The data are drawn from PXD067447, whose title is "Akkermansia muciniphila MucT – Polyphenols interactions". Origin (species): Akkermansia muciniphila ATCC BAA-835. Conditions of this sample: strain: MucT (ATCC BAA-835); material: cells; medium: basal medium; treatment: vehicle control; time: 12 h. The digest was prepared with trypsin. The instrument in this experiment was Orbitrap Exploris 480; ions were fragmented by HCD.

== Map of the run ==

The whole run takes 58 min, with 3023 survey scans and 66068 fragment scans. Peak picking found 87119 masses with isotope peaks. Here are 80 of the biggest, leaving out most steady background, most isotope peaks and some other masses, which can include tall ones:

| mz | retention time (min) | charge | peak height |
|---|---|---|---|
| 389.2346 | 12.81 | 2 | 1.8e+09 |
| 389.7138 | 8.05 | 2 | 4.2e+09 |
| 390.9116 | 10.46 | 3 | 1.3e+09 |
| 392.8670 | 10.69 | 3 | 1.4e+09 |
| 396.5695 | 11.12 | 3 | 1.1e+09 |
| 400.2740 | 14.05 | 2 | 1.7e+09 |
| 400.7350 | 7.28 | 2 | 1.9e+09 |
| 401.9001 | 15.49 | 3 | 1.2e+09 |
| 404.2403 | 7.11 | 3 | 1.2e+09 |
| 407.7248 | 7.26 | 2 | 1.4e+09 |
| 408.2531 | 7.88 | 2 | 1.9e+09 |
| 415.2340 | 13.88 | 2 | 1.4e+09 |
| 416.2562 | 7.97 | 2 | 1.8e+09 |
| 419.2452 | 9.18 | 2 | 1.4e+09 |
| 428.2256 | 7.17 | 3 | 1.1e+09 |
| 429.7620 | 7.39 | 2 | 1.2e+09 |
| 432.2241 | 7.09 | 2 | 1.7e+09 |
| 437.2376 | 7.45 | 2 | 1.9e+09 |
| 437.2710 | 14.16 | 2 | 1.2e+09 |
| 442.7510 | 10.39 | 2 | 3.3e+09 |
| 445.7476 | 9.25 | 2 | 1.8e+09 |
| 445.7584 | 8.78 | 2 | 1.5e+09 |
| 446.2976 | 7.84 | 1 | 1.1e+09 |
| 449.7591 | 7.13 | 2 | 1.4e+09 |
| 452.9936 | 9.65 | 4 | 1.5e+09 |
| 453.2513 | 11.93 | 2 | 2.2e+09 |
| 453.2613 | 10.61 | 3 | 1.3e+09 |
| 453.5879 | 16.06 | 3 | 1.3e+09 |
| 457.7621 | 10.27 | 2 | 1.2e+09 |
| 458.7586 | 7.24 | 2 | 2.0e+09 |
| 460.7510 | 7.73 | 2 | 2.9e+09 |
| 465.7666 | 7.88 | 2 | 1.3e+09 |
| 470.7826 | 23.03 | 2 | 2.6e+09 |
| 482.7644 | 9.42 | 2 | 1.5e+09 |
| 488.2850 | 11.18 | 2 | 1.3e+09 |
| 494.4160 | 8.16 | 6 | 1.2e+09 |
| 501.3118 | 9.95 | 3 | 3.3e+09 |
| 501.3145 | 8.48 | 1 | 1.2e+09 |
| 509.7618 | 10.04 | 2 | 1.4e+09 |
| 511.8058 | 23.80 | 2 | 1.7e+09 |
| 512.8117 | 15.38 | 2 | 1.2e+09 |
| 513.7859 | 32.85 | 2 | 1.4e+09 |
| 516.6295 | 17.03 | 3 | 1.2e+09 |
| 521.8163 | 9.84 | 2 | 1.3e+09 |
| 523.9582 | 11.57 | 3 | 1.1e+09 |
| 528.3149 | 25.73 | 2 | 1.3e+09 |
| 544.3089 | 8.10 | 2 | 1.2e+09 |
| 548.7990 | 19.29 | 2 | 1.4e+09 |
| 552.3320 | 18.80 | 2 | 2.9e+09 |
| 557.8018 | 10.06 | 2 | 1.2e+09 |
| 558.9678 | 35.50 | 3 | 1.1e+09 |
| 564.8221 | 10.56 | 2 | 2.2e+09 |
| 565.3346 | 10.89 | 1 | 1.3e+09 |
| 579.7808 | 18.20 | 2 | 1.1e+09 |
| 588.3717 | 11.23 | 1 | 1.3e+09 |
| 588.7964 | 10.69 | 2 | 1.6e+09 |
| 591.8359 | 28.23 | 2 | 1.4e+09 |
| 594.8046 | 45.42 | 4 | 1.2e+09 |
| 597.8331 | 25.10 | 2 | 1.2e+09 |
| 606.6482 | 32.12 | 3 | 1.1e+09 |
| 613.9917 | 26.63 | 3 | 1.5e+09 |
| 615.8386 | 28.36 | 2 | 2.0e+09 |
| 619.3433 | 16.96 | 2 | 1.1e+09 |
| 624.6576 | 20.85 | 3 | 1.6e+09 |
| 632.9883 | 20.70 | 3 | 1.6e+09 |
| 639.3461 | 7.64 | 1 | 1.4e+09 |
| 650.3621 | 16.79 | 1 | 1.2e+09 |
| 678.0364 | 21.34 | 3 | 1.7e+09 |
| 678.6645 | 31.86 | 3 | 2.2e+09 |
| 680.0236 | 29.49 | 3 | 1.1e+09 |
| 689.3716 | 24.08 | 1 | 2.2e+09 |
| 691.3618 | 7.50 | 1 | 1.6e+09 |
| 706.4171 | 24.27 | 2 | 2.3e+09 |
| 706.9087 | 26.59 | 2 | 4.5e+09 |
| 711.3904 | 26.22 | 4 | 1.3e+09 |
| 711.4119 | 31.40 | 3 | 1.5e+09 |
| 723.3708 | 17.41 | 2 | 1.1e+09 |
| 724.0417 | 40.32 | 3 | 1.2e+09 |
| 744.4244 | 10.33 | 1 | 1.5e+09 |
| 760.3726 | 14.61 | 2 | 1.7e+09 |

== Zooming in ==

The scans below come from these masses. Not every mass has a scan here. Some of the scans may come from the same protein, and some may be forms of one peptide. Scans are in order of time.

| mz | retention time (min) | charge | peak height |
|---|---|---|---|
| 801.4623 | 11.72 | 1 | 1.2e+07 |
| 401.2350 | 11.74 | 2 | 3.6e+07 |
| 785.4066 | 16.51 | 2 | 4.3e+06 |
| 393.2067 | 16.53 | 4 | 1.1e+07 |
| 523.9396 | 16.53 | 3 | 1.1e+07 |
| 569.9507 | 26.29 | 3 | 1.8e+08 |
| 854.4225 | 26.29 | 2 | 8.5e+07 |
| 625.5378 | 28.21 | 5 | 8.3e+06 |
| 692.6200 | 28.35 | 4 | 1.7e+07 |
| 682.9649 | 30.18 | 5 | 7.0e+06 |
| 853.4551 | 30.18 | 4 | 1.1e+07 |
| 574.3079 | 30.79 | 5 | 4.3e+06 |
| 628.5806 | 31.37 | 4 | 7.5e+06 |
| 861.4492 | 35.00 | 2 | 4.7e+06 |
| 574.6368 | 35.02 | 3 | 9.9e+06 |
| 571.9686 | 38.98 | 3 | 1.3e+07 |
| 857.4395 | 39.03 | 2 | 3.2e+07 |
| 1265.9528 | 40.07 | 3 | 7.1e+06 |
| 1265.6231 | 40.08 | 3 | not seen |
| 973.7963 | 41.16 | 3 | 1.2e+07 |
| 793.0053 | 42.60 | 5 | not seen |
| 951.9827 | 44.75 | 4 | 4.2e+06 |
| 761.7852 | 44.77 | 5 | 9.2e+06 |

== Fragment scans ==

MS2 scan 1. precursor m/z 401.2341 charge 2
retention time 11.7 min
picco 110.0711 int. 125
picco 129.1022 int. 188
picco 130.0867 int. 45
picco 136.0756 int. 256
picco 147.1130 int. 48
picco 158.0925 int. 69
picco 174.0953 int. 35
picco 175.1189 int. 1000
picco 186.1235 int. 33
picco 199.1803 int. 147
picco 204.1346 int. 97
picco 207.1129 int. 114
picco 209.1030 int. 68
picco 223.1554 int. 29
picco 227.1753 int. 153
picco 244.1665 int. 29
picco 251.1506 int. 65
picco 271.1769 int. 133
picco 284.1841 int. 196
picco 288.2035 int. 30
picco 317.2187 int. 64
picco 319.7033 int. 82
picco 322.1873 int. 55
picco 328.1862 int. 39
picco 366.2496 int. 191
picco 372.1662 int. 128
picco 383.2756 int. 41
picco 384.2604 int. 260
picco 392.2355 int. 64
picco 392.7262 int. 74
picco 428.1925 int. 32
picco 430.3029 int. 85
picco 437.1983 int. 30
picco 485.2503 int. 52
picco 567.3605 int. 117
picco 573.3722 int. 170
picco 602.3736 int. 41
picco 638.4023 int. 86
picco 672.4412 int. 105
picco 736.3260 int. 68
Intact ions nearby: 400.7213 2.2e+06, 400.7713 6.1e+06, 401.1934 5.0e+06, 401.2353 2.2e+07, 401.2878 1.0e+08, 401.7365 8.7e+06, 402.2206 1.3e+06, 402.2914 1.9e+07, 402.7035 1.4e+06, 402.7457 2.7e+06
Fragment annotation: 147.1130 is y1; 204.1346 is y2; 317.2187 is y3; 430.3029 is y4; 567.3605 is y5; 284.1841 is y5²⁺; 638.4023 is y6; 319.7033 is y6²⁺; 372.1662 is b3; 485.2503 is b4; 328.1862 is b6²⁺; 129.1022 is y1-H2O; 130.0867 is y1-NH3; 186.1235 is y2-H2O; 207.1129 is a2; 392.7262 is p-NH3²⁺; 322.1873 is int AHL; 110.0711 is imm H; 136.0756 is imm Y
Ranking: {"YAHLIGK": 0.99}
From: Valine--tRNA ligase (valS, B2UMS7)

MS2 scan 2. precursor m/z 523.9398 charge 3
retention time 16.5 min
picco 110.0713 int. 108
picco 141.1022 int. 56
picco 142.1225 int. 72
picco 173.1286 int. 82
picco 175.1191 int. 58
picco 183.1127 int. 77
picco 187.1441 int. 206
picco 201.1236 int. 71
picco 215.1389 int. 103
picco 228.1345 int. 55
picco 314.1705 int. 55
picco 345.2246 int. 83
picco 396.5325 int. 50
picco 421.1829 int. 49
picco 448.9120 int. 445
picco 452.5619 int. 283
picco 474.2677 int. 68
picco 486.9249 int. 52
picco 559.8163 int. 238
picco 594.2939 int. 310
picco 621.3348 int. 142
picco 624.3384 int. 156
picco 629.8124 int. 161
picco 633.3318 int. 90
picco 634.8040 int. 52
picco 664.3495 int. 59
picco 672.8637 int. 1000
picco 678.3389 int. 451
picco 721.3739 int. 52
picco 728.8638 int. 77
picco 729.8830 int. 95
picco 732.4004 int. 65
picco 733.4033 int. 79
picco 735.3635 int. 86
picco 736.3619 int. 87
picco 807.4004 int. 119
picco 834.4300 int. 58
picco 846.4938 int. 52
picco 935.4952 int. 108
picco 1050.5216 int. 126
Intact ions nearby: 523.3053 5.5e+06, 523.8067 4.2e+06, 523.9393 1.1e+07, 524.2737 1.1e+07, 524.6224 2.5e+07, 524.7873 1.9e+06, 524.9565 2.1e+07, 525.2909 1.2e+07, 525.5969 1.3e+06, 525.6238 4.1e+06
Fragment annotation: 175.1191 is y1; 345.2246 is y3; 474.2677 is y4; 621.3348 is y5; 736.3619 is y6; 807.4004 is y7; 935.4952 is y8; 1050.5216 is y9; 594.2939 is y10²⁺; 629.8124 is y11²⁺; 678.3389 is y12²⁺; 452.5619 is y12³⁺; 728.8638 is y13²⁺; 215.1389 is b2; 187.1441 is a2; 421.1829 is int PAHD; 110.0713 is imm H
Ranking: {"ITPAHDKADFEIGR": 0.99}
From: Valine--tRNA ligase (valS, B2UMS7)

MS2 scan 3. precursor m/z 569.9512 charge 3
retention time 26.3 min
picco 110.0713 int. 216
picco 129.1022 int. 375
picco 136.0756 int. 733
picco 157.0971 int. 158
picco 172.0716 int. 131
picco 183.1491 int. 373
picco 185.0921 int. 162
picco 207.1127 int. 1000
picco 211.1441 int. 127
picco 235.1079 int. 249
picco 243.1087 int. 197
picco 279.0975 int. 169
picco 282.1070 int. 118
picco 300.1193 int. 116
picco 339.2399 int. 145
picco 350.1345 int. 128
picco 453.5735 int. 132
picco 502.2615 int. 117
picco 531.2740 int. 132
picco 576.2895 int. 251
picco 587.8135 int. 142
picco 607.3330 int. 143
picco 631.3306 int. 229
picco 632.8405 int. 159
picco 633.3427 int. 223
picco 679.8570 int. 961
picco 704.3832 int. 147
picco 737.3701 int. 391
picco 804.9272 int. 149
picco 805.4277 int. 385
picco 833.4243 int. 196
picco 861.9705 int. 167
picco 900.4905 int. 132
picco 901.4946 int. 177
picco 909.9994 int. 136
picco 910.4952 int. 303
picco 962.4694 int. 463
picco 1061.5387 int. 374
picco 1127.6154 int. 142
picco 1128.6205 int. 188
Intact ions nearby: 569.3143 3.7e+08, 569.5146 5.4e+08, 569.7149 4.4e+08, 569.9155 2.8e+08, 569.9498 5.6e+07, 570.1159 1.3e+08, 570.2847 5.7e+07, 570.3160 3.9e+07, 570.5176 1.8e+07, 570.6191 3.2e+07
Fragment annotation: 576.2895 is y4; 704.3832 is y5; 833.4243 is y6; 962.4694 is y7; 1061.5387 is y8; 531.2740 is y8²⁺; 587.8135 is y9²⁺; 631.3306 is y10²⁺; 679.8570 is y11²⁺; 453.5735 is y11³⁺; 737.3701 is y12²⁺; 235.1079 is b2; 350.1345 is b3; 207.1127 is a2; 157.0971 is int PS-CO; 185.0921 is int PS; 279.0975 is int YD; 282.1070 is int DPS-H2O; 300.1193 is int DPS; 136.0756 is imm Y
Ranking: {"AYDPSLVEEKWQSR": 0.99}
From: Valine--tRNA ligase (valS, B2UMS7)

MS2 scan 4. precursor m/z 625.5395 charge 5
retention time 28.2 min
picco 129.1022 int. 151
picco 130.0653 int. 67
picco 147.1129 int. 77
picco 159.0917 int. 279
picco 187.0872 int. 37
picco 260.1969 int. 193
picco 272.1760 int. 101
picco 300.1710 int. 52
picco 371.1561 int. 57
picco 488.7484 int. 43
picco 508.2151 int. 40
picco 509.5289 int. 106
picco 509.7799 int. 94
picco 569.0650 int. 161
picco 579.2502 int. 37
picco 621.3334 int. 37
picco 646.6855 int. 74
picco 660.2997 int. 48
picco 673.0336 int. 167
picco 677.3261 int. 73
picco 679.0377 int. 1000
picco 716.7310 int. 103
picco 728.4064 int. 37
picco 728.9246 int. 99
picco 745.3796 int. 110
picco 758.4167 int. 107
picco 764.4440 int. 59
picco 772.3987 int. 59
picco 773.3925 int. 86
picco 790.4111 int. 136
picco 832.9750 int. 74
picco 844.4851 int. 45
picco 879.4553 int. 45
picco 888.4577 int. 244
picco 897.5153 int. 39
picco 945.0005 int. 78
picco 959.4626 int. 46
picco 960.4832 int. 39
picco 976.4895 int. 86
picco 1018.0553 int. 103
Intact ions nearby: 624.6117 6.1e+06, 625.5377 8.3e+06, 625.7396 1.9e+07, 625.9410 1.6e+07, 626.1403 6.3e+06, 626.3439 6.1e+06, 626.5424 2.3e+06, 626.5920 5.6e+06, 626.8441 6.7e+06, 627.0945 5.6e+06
Fragment annotation: 147.1129 is y1; 260.1969 is y2; 728.9246 is y13²⁺; 764.4440 is y14²⁺; 832.9750 is y15²⁺; 646.6855 is y18³⁺; 1018.0553 is y19²⁺; 679.0377 is y19³⁺; 716.7310 is y20³⁺; 677.3261 is b6; 790.4111 is b7; 976.4895 is b8; 488.7484 is b8²⁺; 129.1022 is y1-H2O; 660.2997 is b6-NH3; 772.3987 is b7-H2O; 959.4626 is b8-NH3; 272.1760 is int LW-CO; 300.1710 is int LW; 371.1561 is int PGTD; 508.2151 is int PGTDH; 579.2502 is int PGTDHA; 159.0917 is imm W
Ranking: {"QKGYEALWLPGTDHAGIATQVRVEKDLK": 0.90}
From: Valine--tRNA ligase (valS, B2UMS7)

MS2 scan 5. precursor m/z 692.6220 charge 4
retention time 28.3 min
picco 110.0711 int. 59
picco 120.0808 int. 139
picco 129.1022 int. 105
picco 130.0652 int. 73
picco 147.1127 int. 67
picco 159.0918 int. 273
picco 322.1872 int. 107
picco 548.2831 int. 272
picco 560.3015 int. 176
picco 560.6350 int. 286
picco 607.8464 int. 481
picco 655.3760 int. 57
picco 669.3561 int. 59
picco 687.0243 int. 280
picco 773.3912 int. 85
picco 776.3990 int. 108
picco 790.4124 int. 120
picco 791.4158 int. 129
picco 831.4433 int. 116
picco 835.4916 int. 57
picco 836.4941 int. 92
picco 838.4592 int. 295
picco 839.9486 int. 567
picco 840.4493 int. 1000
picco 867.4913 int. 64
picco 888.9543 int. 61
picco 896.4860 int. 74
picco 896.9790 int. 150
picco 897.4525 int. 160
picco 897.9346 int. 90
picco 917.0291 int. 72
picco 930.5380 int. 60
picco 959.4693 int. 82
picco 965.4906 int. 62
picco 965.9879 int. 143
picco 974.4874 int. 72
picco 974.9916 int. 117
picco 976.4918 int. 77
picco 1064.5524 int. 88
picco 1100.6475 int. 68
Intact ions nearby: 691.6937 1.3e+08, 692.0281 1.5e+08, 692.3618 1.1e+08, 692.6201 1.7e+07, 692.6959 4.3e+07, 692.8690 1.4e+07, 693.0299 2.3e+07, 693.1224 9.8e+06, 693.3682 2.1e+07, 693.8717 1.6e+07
Relative to scan 4, this peptide measures about 356.20 Da lighter. The peaks in common include that scan's b7, b8 and y1. Shifted by that mass, divided by the ion's charge: scan 4's y19²⁺ to 839.9486 (y16²⁺ here), y19³⁺ to 560.3015 (y16³⁺ here).
Fragment annotation: 147.1127 is y1; 930.5380 is y8; 1100.6475 is y10; 791.4158 is y15²⁺; 839.9486 is y16²⁺; 560.3015 is y16³⁺; 896.4860 is y17²⁺; 790.4124 is b7; 976.4918 is b8; 831.4433 is b23³⁺; 129.1022 is y1-H2O; 120.0808 is b2-H2O²⁺; 773.3912 is b7-NH3; 959.4693 is b8-NH3; 110.0711 is imm H; 159.0918 is imm W; 560.6350 is y16³⁺+i; 840.4493 is y16²⁺+i
Ranking: {"QKGYEALWLPGTDHAGIATQVRVEK": 0.90}
From: Valine--tRNA ligase (valS, B2UMS7)

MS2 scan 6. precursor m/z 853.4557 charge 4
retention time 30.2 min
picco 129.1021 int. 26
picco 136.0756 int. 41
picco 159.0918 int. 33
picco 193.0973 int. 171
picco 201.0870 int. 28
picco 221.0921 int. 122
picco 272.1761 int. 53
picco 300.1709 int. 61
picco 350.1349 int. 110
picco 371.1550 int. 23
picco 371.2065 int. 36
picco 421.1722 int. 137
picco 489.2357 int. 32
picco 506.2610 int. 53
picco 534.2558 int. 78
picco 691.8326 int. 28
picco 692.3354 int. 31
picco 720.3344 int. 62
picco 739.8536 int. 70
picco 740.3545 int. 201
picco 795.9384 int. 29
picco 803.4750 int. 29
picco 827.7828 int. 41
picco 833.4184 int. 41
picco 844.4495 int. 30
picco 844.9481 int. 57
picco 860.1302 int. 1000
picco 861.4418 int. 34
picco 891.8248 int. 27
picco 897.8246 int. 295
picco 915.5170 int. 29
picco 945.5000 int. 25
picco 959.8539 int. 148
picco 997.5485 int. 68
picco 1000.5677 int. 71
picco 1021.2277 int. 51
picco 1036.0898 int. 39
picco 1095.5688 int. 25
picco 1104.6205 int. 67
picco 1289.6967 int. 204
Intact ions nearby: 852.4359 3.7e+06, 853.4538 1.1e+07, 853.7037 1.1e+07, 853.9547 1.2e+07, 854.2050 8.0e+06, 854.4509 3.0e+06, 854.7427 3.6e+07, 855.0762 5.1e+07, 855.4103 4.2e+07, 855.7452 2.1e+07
Fragment annotation: 803.4750 is y7; 915.5170 is y16²⁺; 1000.5677 is y18²⁺; 1036.0898 is y19²⁺; 1104.6205 is y20²⁺; 827.7828 is y23³⁺; 1289.6967 is y24²⁺; 860.1302 is y24³⁺; 897.8246 is y25³⁺; 959.8539 is y26³⁺; 997.5485 is y27³⁺; 1021.2277 is y28³⁺; 221.0921 is b2; 350.1349 is b3; 421.1722 is b4; 534.2558 is b5; 720.3344 is b6; 833.4184 is b7; 193.0973 is a2; 506.2610 is a5; 201.0870 is int EA; 272.1761 is int LW-CO; 300.1709 is int LW; 371.1550 is int PGTD; 371.2065 is int ALW; 136.0756 is imm Y; 159.0918 is imm W
Ranking: {"GYEALWLPGTDHAGIATQVRVEKDLKQTTGR": 0.90}
From: Valine--tRNA ligase (valS, B2UMS7)

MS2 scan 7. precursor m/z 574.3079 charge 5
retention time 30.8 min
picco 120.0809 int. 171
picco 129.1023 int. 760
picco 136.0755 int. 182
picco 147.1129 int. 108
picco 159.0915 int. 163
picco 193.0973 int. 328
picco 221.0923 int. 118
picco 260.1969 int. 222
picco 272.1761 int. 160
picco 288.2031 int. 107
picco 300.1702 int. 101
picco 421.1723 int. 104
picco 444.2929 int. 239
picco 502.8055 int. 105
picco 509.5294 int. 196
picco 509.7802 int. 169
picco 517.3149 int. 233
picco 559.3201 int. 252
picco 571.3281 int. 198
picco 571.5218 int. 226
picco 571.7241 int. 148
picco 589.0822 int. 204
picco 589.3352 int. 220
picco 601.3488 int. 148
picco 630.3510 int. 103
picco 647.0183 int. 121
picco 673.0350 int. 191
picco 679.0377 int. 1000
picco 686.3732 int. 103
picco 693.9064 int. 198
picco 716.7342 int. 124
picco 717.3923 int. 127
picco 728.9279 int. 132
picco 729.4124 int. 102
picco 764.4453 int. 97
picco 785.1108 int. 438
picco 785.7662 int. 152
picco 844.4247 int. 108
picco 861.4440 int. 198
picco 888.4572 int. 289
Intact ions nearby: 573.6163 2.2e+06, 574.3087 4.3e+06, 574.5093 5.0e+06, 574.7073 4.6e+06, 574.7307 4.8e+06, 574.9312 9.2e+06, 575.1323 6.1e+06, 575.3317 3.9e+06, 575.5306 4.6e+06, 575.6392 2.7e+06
Relative to scan 4, this peptide measures about 256.16 Da lighter. Shared peaks include that scan's y1, y2, y13²⁺, y14²⁺, y19³⁺ and y20³⁺. Moved by the same mass: scan 4's b6 to 421.1723 (b4 here).
Fragment annotation: 147.1129 is y1; 260.1969 is y2; 728.9279 is y13²⁺; 764.4453 is y14²⁺; 679.0377 is y19³⁺; 716.7342 is y20³⁺; 221.0923 is b2; 421.1723 is b4; 129.1023 is y1-H2O; 193.0973 is a2; 136.0755 is imm Y; 159.0915 is imm W
Ranking: {"GYEALWLPGTDHAGIATQVRVEKDLK": 0.90}
From: Valine--tRNA ligase (valS, B2UMS7)

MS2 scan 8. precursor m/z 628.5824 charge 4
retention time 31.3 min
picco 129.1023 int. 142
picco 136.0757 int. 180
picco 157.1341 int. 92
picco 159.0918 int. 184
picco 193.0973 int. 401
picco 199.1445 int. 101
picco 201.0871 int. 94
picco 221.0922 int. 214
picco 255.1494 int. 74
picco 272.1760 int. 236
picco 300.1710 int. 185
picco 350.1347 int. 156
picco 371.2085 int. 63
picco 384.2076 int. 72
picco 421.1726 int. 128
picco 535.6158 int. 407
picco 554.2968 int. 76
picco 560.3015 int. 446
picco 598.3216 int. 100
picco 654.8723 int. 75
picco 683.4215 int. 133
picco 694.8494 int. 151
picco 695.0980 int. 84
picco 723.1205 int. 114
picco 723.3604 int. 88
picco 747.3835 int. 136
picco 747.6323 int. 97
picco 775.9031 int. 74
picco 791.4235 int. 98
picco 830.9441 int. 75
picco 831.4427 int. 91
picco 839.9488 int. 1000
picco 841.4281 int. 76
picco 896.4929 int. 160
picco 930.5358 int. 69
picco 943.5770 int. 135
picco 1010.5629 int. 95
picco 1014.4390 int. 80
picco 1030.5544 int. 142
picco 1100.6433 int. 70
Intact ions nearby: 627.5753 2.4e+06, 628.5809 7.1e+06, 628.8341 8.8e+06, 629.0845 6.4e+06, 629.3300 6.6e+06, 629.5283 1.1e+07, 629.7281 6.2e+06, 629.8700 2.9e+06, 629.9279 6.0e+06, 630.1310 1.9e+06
Relative to scan 5, the neutral mass is about 256.16 Da lighter. The peaks in common include scan 5's y8, y10, y15²⁺, y16²⁺, y16³⁺ and y17²⁺.
Fragment annotation: 930.5358 is y8; 1100.6433 is y10; 654.8723 is y12²⁺; 791.4235 is y15²⁺; 839.9488 is y16²⁺; 560.3015 is y16³⁺; 896.4929 is y17²⁺; 221.0922 is b2; 350.1347 is b3; 421.1726 is b4; 129.1023 is y1-H2O; 830.9441 is y16-H2O²⁺; 831.4427 is y16-NH3²⁺; 193.0973 is a2; 201.0871 is int EA; 272.1760 is int LW-CO; 300.1710 is int LW; 371.2085 is int ALW; 136.0757 is imm Y; 159.0918 is imm W
Ranking: {"GYEALWLPGTDHAGIATQVRVEK": 0.90}
From: Valine--tRNA ligase (valS, B2UMS7)

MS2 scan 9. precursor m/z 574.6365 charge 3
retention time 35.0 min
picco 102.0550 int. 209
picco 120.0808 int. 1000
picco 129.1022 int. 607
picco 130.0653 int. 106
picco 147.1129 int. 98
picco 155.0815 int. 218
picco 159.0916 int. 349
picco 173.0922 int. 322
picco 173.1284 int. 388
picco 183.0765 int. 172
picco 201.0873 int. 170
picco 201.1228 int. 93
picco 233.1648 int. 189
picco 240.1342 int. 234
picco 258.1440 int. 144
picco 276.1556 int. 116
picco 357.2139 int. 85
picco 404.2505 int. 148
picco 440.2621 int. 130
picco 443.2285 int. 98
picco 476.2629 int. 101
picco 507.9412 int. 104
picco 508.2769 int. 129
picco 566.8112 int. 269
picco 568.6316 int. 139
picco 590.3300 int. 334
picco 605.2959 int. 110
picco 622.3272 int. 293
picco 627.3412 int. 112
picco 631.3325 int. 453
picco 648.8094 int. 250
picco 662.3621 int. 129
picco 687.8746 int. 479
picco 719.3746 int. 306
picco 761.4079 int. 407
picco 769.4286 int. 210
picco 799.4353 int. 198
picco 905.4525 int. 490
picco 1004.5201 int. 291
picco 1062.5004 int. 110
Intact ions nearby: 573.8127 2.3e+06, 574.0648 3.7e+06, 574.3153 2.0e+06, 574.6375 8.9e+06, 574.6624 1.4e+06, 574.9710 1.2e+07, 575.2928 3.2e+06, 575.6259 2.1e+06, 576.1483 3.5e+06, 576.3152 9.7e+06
Fragment annotation: 147.1129 is y1; 276.1556 is y2; 404.2505 is y3; 590.3300 is y4; 719.3746 is y5; 905.4525 is y6; 1004.5201 is y7; 566.8112 is y8²⁺; 631.3325 is y9²⁺; 687.8746 is y10²⁺; 761.4079 is y11²⁺; 507.9412 is y11³⁺; 201.0873 is b2; 129.1022 is y1-H2O; 258.1440 is y2-H2O; 622.3272 is y9-H2O²⁺; 183.0765 is b2-H2O; 443.2285 is b4-H2O; 799.4353 is b7-H2O; 102.0550 is a1; 173.0922 is a2; 568.6316 is p-H2O³⁺; 357.2139 is int EKV; 120.0808 is imm F; 159.0916 is imm W; 508.2769 is y11³⁺+i
Ranking: {"EAFLEKVWEWKEK": 0.99}
From: Valine--tRNA ligase (valS, B2UMS7)

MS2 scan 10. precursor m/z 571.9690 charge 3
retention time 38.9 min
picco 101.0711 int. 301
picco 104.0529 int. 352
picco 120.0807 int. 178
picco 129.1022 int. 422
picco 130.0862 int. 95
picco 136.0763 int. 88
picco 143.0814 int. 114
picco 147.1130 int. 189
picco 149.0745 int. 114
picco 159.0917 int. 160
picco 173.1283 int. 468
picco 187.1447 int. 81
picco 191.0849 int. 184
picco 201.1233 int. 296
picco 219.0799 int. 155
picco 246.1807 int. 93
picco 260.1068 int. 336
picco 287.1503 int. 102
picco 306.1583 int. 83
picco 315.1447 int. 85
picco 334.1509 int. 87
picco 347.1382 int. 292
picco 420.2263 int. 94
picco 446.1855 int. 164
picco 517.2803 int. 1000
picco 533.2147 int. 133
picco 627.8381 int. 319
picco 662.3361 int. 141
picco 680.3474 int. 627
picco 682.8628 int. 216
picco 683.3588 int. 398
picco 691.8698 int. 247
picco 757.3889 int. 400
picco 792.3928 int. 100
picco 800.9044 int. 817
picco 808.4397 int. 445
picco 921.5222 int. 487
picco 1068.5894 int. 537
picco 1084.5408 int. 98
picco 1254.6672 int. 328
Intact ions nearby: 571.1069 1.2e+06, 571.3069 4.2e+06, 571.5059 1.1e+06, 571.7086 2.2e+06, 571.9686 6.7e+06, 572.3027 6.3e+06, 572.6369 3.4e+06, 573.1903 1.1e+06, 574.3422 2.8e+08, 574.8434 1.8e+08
Fragment annotation: 147.1130 is y1; 246.1807 is y2; 420.2263 is y3; 517.2803 is y4; 680.3474 is y5; 808.4397 is y6; 921.5222 is y7; 1068.5894 is y8; 1254.6672 is y9; 627.8381 is y9²⁺; 691.8698 is y10²⁺; 757.3889 is y11²⁺; 800.9044 is y12²⁺; 201.1233 is b2; 129.1022 is y1-H2O; 130.0862 is y1-NH3; 683.3588 is y10-NH3²⁺; 792.3928 is y12-NH3²⁺; 173.1283 is a2; 191.0849 is int SM-CO; 219.0799 is int SM; 260.1068 is int MQ; 287.1503 is int QW-CO; 315.1447 is int QW; 347.1382 is int SMQ; 446.1855 is int MQW; 533.2147 is int SMQW; 101.0711 is imm Q; 104.0529 is imm M; 120.0807 is imm F; 136.0763 is imm Y; 159.0917 is imm W
Ranking: {"LSMQWFLKYPC(pam)VK": 0.90}
From: Valine--tRNA ligase (valS, B2UMS7)

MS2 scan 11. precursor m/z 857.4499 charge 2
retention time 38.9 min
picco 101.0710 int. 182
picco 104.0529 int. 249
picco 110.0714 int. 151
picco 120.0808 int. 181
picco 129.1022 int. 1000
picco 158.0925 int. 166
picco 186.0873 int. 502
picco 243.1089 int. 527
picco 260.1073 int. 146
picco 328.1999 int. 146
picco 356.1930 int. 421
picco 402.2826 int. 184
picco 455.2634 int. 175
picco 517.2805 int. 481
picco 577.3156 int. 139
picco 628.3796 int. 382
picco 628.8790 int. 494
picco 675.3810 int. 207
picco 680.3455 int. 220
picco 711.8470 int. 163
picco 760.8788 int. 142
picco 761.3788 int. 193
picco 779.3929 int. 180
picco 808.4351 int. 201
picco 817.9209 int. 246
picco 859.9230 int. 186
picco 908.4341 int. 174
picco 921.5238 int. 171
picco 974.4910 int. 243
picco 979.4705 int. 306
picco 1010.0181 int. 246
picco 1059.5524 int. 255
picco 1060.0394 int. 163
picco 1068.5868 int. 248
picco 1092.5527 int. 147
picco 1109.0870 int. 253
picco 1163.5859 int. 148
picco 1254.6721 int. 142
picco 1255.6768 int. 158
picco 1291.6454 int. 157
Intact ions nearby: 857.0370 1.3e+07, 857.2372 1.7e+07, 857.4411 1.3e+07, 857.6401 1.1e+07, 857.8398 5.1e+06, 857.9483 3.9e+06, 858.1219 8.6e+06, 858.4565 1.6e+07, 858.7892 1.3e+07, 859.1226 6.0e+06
Same neutral mass as scan 10, in a different charge state and at about the same time. Recurring here: scan 10's y4, y5, y6, y7, y8 and y9.
Fragment annotation: 517.2805 is y4; 680.3455 is y5; 808.4351 is y6; 921.5238 is y7; 1068.5868 is y8; 1254.6721 is y9; 129.1022 is y1-H2O; 101.0710 is imm Q; 104.0529 is imm M; 120.0808 is imm F; 1255.6768 is y9+i
Ranking: {"LSMQWFLKYPC(pam)VK": 0.70}
From: Valine--tRNA ligase (valS, B2UMS7), if the peptide is right

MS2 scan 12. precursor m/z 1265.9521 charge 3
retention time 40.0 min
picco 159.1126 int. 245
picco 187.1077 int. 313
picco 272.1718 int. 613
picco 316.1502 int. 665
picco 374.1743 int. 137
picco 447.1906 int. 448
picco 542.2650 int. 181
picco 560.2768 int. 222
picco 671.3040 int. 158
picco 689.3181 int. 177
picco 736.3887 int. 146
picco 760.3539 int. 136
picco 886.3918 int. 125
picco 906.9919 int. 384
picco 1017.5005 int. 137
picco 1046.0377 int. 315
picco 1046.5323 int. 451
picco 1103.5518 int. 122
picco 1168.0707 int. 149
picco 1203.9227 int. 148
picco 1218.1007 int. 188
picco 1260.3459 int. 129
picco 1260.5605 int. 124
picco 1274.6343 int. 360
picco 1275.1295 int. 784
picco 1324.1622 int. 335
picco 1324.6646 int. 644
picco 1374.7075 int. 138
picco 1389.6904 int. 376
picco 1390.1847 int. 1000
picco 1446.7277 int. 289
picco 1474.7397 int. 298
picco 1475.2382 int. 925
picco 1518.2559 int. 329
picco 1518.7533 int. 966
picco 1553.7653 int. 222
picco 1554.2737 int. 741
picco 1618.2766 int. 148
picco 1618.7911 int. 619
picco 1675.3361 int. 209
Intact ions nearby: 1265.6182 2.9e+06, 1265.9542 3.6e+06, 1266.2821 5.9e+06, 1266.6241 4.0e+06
Fragment annotation: 272.1718 is y2; 736.3887 is y13²⁺; 906.9919 is y16²⁺; 1046.0377 is y18²⁺; 1103.5518 is y19²⁺; 1168.0707 is y20²⁺; 1275.1295 is y22²⁺; 1324.6646 is y23²⁺; 1390.1847 is y24²⁺; 1446.7277 is y25²⁺; 1475.2382 is y26²⁺; 1518.7533 is y27²⁺; 1554.2737 is y28²⁺; 1618.7911 is y29²⁺; 1675.3361 is y30²⁺; 1203.9227 is y32³⁺; 187.1077 is b2; 316.1502 is b3; 447.1906 is b4; 560.2768 is b5; 689.3181 is b6; 760.3539 is b7; 1017.5005 is b10; 542.2650 is b5-H2O; 671.3040 is b6-H2O; 886.3918 is b9-H2O; 159.1126 is a2; 374.1743 is int EML; 1046.5323 is y18²⁺+i
Ranking: {"SVEMLEASGLMVN(deam)VEDYDNKVGFSERANVPIEPR": 0.50, "SVEMLEASGLMVNVEDYDNKVGFSERANVPIEPR at M+1": 0.10}
The extra dalton could be deamidation or an isotope peak.
From: Valine--tRNA ligase (valS, B2UMS7), if the peptide is right

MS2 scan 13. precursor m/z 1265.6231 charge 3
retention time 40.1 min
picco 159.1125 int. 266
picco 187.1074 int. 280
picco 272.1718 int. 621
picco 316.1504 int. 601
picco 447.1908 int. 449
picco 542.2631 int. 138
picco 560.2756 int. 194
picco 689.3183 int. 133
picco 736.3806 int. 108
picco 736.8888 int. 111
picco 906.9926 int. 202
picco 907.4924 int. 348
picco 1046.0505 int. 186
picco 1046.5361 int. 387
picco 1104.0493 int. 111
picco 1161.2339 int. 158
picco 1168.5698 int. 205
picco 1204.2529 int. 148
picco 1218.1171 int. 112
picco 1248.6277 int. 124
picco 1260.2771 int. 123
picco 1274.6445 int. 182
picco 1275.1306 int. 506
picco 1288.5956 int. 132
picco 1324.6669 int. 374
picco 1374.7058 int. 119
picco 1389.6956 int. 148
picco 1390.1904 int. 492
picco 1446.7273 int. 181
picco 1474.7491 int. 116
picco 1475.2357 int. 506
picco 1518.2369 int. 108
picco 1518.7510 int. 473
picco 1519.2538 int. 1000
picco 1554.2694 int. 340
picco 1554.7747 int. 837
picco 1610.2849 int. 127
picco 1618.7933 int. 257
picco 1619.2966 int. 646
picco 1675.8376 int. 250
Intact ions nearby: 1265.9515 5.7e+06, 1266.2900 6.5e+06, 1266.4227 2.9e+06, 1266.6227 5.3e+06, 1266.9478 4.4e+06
Fragment annotation: 272.1718 is y2; 736.3806 is y13²⁺; 906.9926 is y16²⁺; 1046.0505 is y18²⁺; 1274.6445 is y22²⁺; 1389.6956 is y24²⁺; 1474.7491 is y26²⁺; 1518.2369 is y27²⁺; 187.1074 is b2; 316.1504 is b3; 447.1908 is b4; 560.2756 is b5; 689.3183 is b6; 542.2631 is b5-H2O; 159.1125 is a2; 736.8888 is y13²⁺+i; 907.4924 is y16²⁺+i
Ranking: {"SVEMLEASGLMVNVEDYDNKVGFSERANVPIEPR": 0.90}
From: Valine--tRNA ligase (valS, B2UMS7)

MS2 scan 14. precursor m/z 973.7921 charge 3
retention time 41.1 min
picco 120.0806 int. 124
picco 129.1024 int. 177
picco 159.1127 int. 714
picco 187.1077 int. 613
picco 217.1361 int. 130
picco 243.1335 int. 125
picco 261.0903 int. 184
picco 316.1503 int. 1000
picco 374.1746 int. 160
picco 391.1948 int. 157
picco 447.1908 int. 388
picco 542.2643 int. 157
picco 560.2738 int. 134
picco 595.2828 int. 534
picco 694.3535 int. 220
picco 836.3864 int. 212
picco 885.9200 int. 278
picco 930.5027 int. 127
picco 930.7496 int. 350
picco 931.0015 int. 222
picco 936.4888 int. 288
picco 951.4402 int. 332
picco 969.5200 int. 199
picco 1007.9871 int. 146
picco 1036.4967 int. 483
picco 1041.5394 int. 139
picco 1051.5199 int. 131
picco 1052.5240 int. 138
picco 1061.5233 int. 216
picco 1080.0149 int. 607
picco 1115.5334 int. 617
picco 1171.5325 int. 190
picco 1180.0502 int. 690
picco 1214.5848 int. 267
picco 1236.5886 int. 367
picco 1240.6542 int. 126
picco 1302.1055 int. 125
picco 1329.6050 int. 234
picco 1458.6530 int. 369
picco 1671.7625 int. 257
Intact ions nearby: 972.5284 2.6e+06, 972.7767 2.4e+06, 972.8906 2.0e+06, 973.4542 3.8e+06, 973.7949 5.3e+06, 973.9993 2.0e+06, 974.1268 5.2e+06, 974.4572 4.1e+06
Fragment annotation: 391.1948 is y3; 595.2828 is y5; 694.3535 is y6; 936.4888 is y8; 1051.5199 is y9; 1214.5848 is y10; 1329.6050 is y11; 1458.6530 is y12; 1671.7625 is y14; 836.3864 is y14²⁺; 885.9200 is y15²⁺; 951.4402 is y16²⁺; 1007.9871 is y17²⁺; 1036.4967 is y18²⁺; 1080.0149 is y19²⁺; 1115.5334 is y20²⁺; 1180.0502 is y21²⁺; 1236.5886 is y22²⁺; 1302.1055 is y23²⁺; 187.1077 is b2; 316.1503 is b3; 447.1908 is b4; 560.2738 is b5; 1171.5325 is y21-NH3²⁺; 542.2643 is b5-H2O; 159.1127 is a2; 243.1335 is int LE; 261.0903 is int EM; 374.1746 is int EML; 120.0806 is imm F; 1052.5240 is y9+i
Ranking: {"SVEMLEASGLMVNVEDYDNKVGFSER at M+1": 0.99}
From: Valine--tRNA ligase (valS, B2UMS7)

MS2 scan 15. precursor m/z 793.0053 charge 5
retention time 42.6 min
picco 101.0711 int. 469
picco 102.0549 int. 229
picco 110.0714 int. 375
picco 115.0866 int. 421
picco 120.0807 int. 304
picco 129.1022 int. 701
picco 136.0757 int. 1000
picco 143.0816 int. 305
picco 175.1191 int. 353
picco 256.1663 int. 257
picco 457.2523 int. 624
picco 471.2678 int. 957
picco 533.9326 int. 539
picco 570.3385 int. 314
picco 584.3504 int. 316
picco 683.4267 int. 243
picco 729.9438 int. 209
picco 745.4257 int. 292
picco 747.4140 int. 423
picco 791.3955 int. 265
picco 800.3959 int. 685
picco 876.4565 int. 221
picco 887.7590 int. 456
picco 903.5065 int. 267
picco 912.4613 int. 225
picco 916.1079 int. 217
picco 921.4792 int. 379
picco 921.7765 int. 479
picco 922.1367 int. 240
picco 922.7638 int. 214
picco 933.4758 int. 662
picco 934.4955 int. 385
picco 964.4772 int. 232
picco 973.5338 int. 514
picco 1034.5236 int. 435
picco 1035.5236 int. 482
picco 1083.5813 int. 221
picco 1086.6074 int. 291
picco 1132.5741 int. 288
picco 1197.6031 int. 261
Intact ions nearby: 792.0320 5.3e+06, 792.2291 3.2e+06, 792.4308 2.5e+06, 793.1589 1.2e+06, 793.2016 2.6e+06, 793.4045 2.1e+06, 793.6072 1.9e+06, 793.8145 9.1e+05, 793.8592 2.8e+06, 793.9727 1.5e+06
Fragment annotation: 175.1191 is y1; 800.3959 is y13²⁺; 533.9326 is y13³⁺; 887.7590 is y23³⁺; 745.4257 is b6; 973.5338 is b8; 791.3955 is y13-H2O²⁺; 102.0549 is imm E; 110.0714 is imm H; 120.0807 is imm F
Ranking: {"KFNLEIIDILTPDGHINCPEVPELHGMDRFDARR": 0.60}
From: Valine--tRNA ligase (valS, B2UMS7), if the peptide is right

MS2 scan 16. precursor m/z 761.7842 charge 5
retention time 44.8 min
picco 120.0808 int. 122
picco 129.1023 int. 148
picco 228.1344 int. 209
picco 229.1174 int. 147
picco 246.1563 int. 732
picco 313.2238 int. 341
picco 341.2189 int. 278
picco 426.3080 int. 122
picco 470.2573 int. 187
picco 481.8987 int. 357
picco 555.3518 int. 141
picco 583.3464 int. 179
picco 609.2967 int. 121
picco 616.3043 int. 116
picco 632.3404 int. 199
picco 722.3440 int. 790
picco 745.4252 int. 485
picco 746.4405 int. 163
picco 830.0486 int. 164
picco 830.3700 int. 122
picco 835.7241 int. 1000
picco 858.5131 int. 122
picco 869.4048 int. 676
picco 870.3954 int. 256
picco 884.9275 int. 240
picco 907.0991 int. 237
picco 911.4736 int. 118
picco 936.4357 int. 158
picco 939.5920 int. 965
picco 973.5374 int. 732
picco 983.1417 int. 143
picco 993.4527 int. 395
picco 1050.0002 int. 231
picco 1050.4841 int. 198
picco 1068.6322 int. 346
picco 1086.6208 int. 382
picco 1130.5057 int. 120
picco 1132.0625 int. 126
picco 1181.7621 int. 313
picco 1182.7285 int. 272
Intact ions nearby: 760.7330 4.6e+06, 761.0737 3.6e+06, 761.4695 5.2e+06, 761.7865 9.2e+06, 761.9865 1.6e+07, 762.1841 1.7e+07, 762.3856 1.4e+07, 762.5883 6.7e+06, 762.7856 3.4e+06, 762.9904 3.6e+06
Fragment annotation: 246.1563 is y2; 609.2967 is y10²⁺; 722.3440 is y12²⁺; 481.8987 is y12³⁺; 884.9275 is y15²⁺; 936.4357 is y16²⁺; 993.4527 is y17²⁺; 1050.0002 is y18²⁺; 835.7241 is y22³⁺; 869.4048 is y23³⁺; 907.0991 is y24³⁺; 983.1417 is y26³⁺; 632.3404 is b5; 745.4252 is b6; 858.5131 is b7; 973.5374 is b8; 1086.6208 is b9; 229.1174 is int ID; 120.0808 is imm F
Ranking: {"KFNLEIIDILTPDGHINCPEVPELHGMDRFDAR": 0.90}
From: Valine--tRNA ligase (valS, B2UMS7)
Probably co-isolated: LGGILEPVLEIQLK (2+), giving 228.1344 is b3; 341.2189 is b4; 583.3464 is b6; 939.5920 is y8; 1068.6322 is y9

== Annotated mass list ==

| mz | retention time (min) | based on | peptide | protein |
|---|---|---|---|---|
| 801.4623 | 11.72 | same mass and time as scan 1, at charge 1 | YAHLIGK | valS |
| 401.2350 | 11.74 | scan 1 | YAHLIGK | valS |
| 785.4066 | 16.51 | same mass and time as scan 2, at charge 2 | ITPAHDKADFEIGR | valS |
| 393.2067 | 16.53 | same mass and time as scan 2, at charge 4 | ITPAHDKADFEIGR | valS |
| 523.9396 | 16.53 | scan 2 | ITPAHDKADFEIGR | valS |
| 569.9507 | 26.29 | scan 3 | AYDPSLVEEKWQSR | valS |
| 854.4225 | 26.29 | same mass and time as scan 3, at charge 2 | AYDPSLVEEKWQSR | valS |
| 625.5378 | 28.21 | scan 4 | QKGYEALWLPGTDHAGIATQVRVEKDLK | valS |
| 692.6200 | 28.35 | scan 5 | QKGYEALWLPGTDHAGIATQVRVEK | valS |
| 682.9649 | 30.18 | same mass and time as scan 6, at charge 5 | GYEALWLPGTDHAGIATQVRVEKDLKQTTGR | valS |
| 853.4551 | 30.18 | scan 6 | GYEALWLPGTDHAGIATQVRVEKDLKQTTGR | valS |
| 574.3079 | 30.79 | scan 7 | GYEALWLPGTDHAGIATQVRVEKDLK | valS |
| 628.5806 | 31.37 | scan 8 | GYEALWLPGTDHAGIATQVRVEK | valS |
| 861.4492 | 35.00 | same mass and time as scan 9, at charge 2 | EAFLEKVWEWKEK | valS |
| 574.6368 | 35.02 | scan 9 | EAFLEKVWEWKEK | valS |
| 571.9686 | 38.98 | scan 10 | LSMQWFLKYPC(pam)VK | valS |
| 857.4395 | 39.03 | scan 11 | LSMQWFLKYPC(pam)VK (uncertain) | valS, if the peptide is right |
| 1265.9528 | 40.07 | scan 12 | SVEMLEASGLMVN(deam)VEDYDNKVGFSERANVPIEPR (only a guess) | valS, if the peptide is right |
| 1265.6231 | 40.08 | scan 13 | SVEMLEASGLMVNVEDYDNKVGFSERANVPIEPR | valS |
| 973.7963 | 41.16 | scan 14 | SVEMLEASGLMVNVEDYDNKVGFSER at M+1 | valS |
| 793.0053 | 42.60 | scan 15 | KFNLEIIDILTPDGHINCPEVPELHGMDRFDARR (uncertain) | valS, if the peptide is right |
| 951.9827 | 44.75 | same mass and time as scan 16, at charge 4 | KFNLEIIDILTPDGHINCPEVPELHGMDRFDAR | valS |
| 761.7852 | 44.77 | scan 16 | KFNLEIIDILTPDGHINCPEVPELHGMDRFDAR | valS |

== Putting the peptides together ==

- Scans 1, 2, 3, 4, 5, 6, 7, 8, 9, 10, 13, 14 and 16: 13 peptides of Valine--tRNA ligase (valS, B2UMS7). These scans cover residues 7-20, 71-103, 111-123, 239-245, 275-321 and 324-370 of its 890 residues. Scans 11, 12 and 15 may belong here too.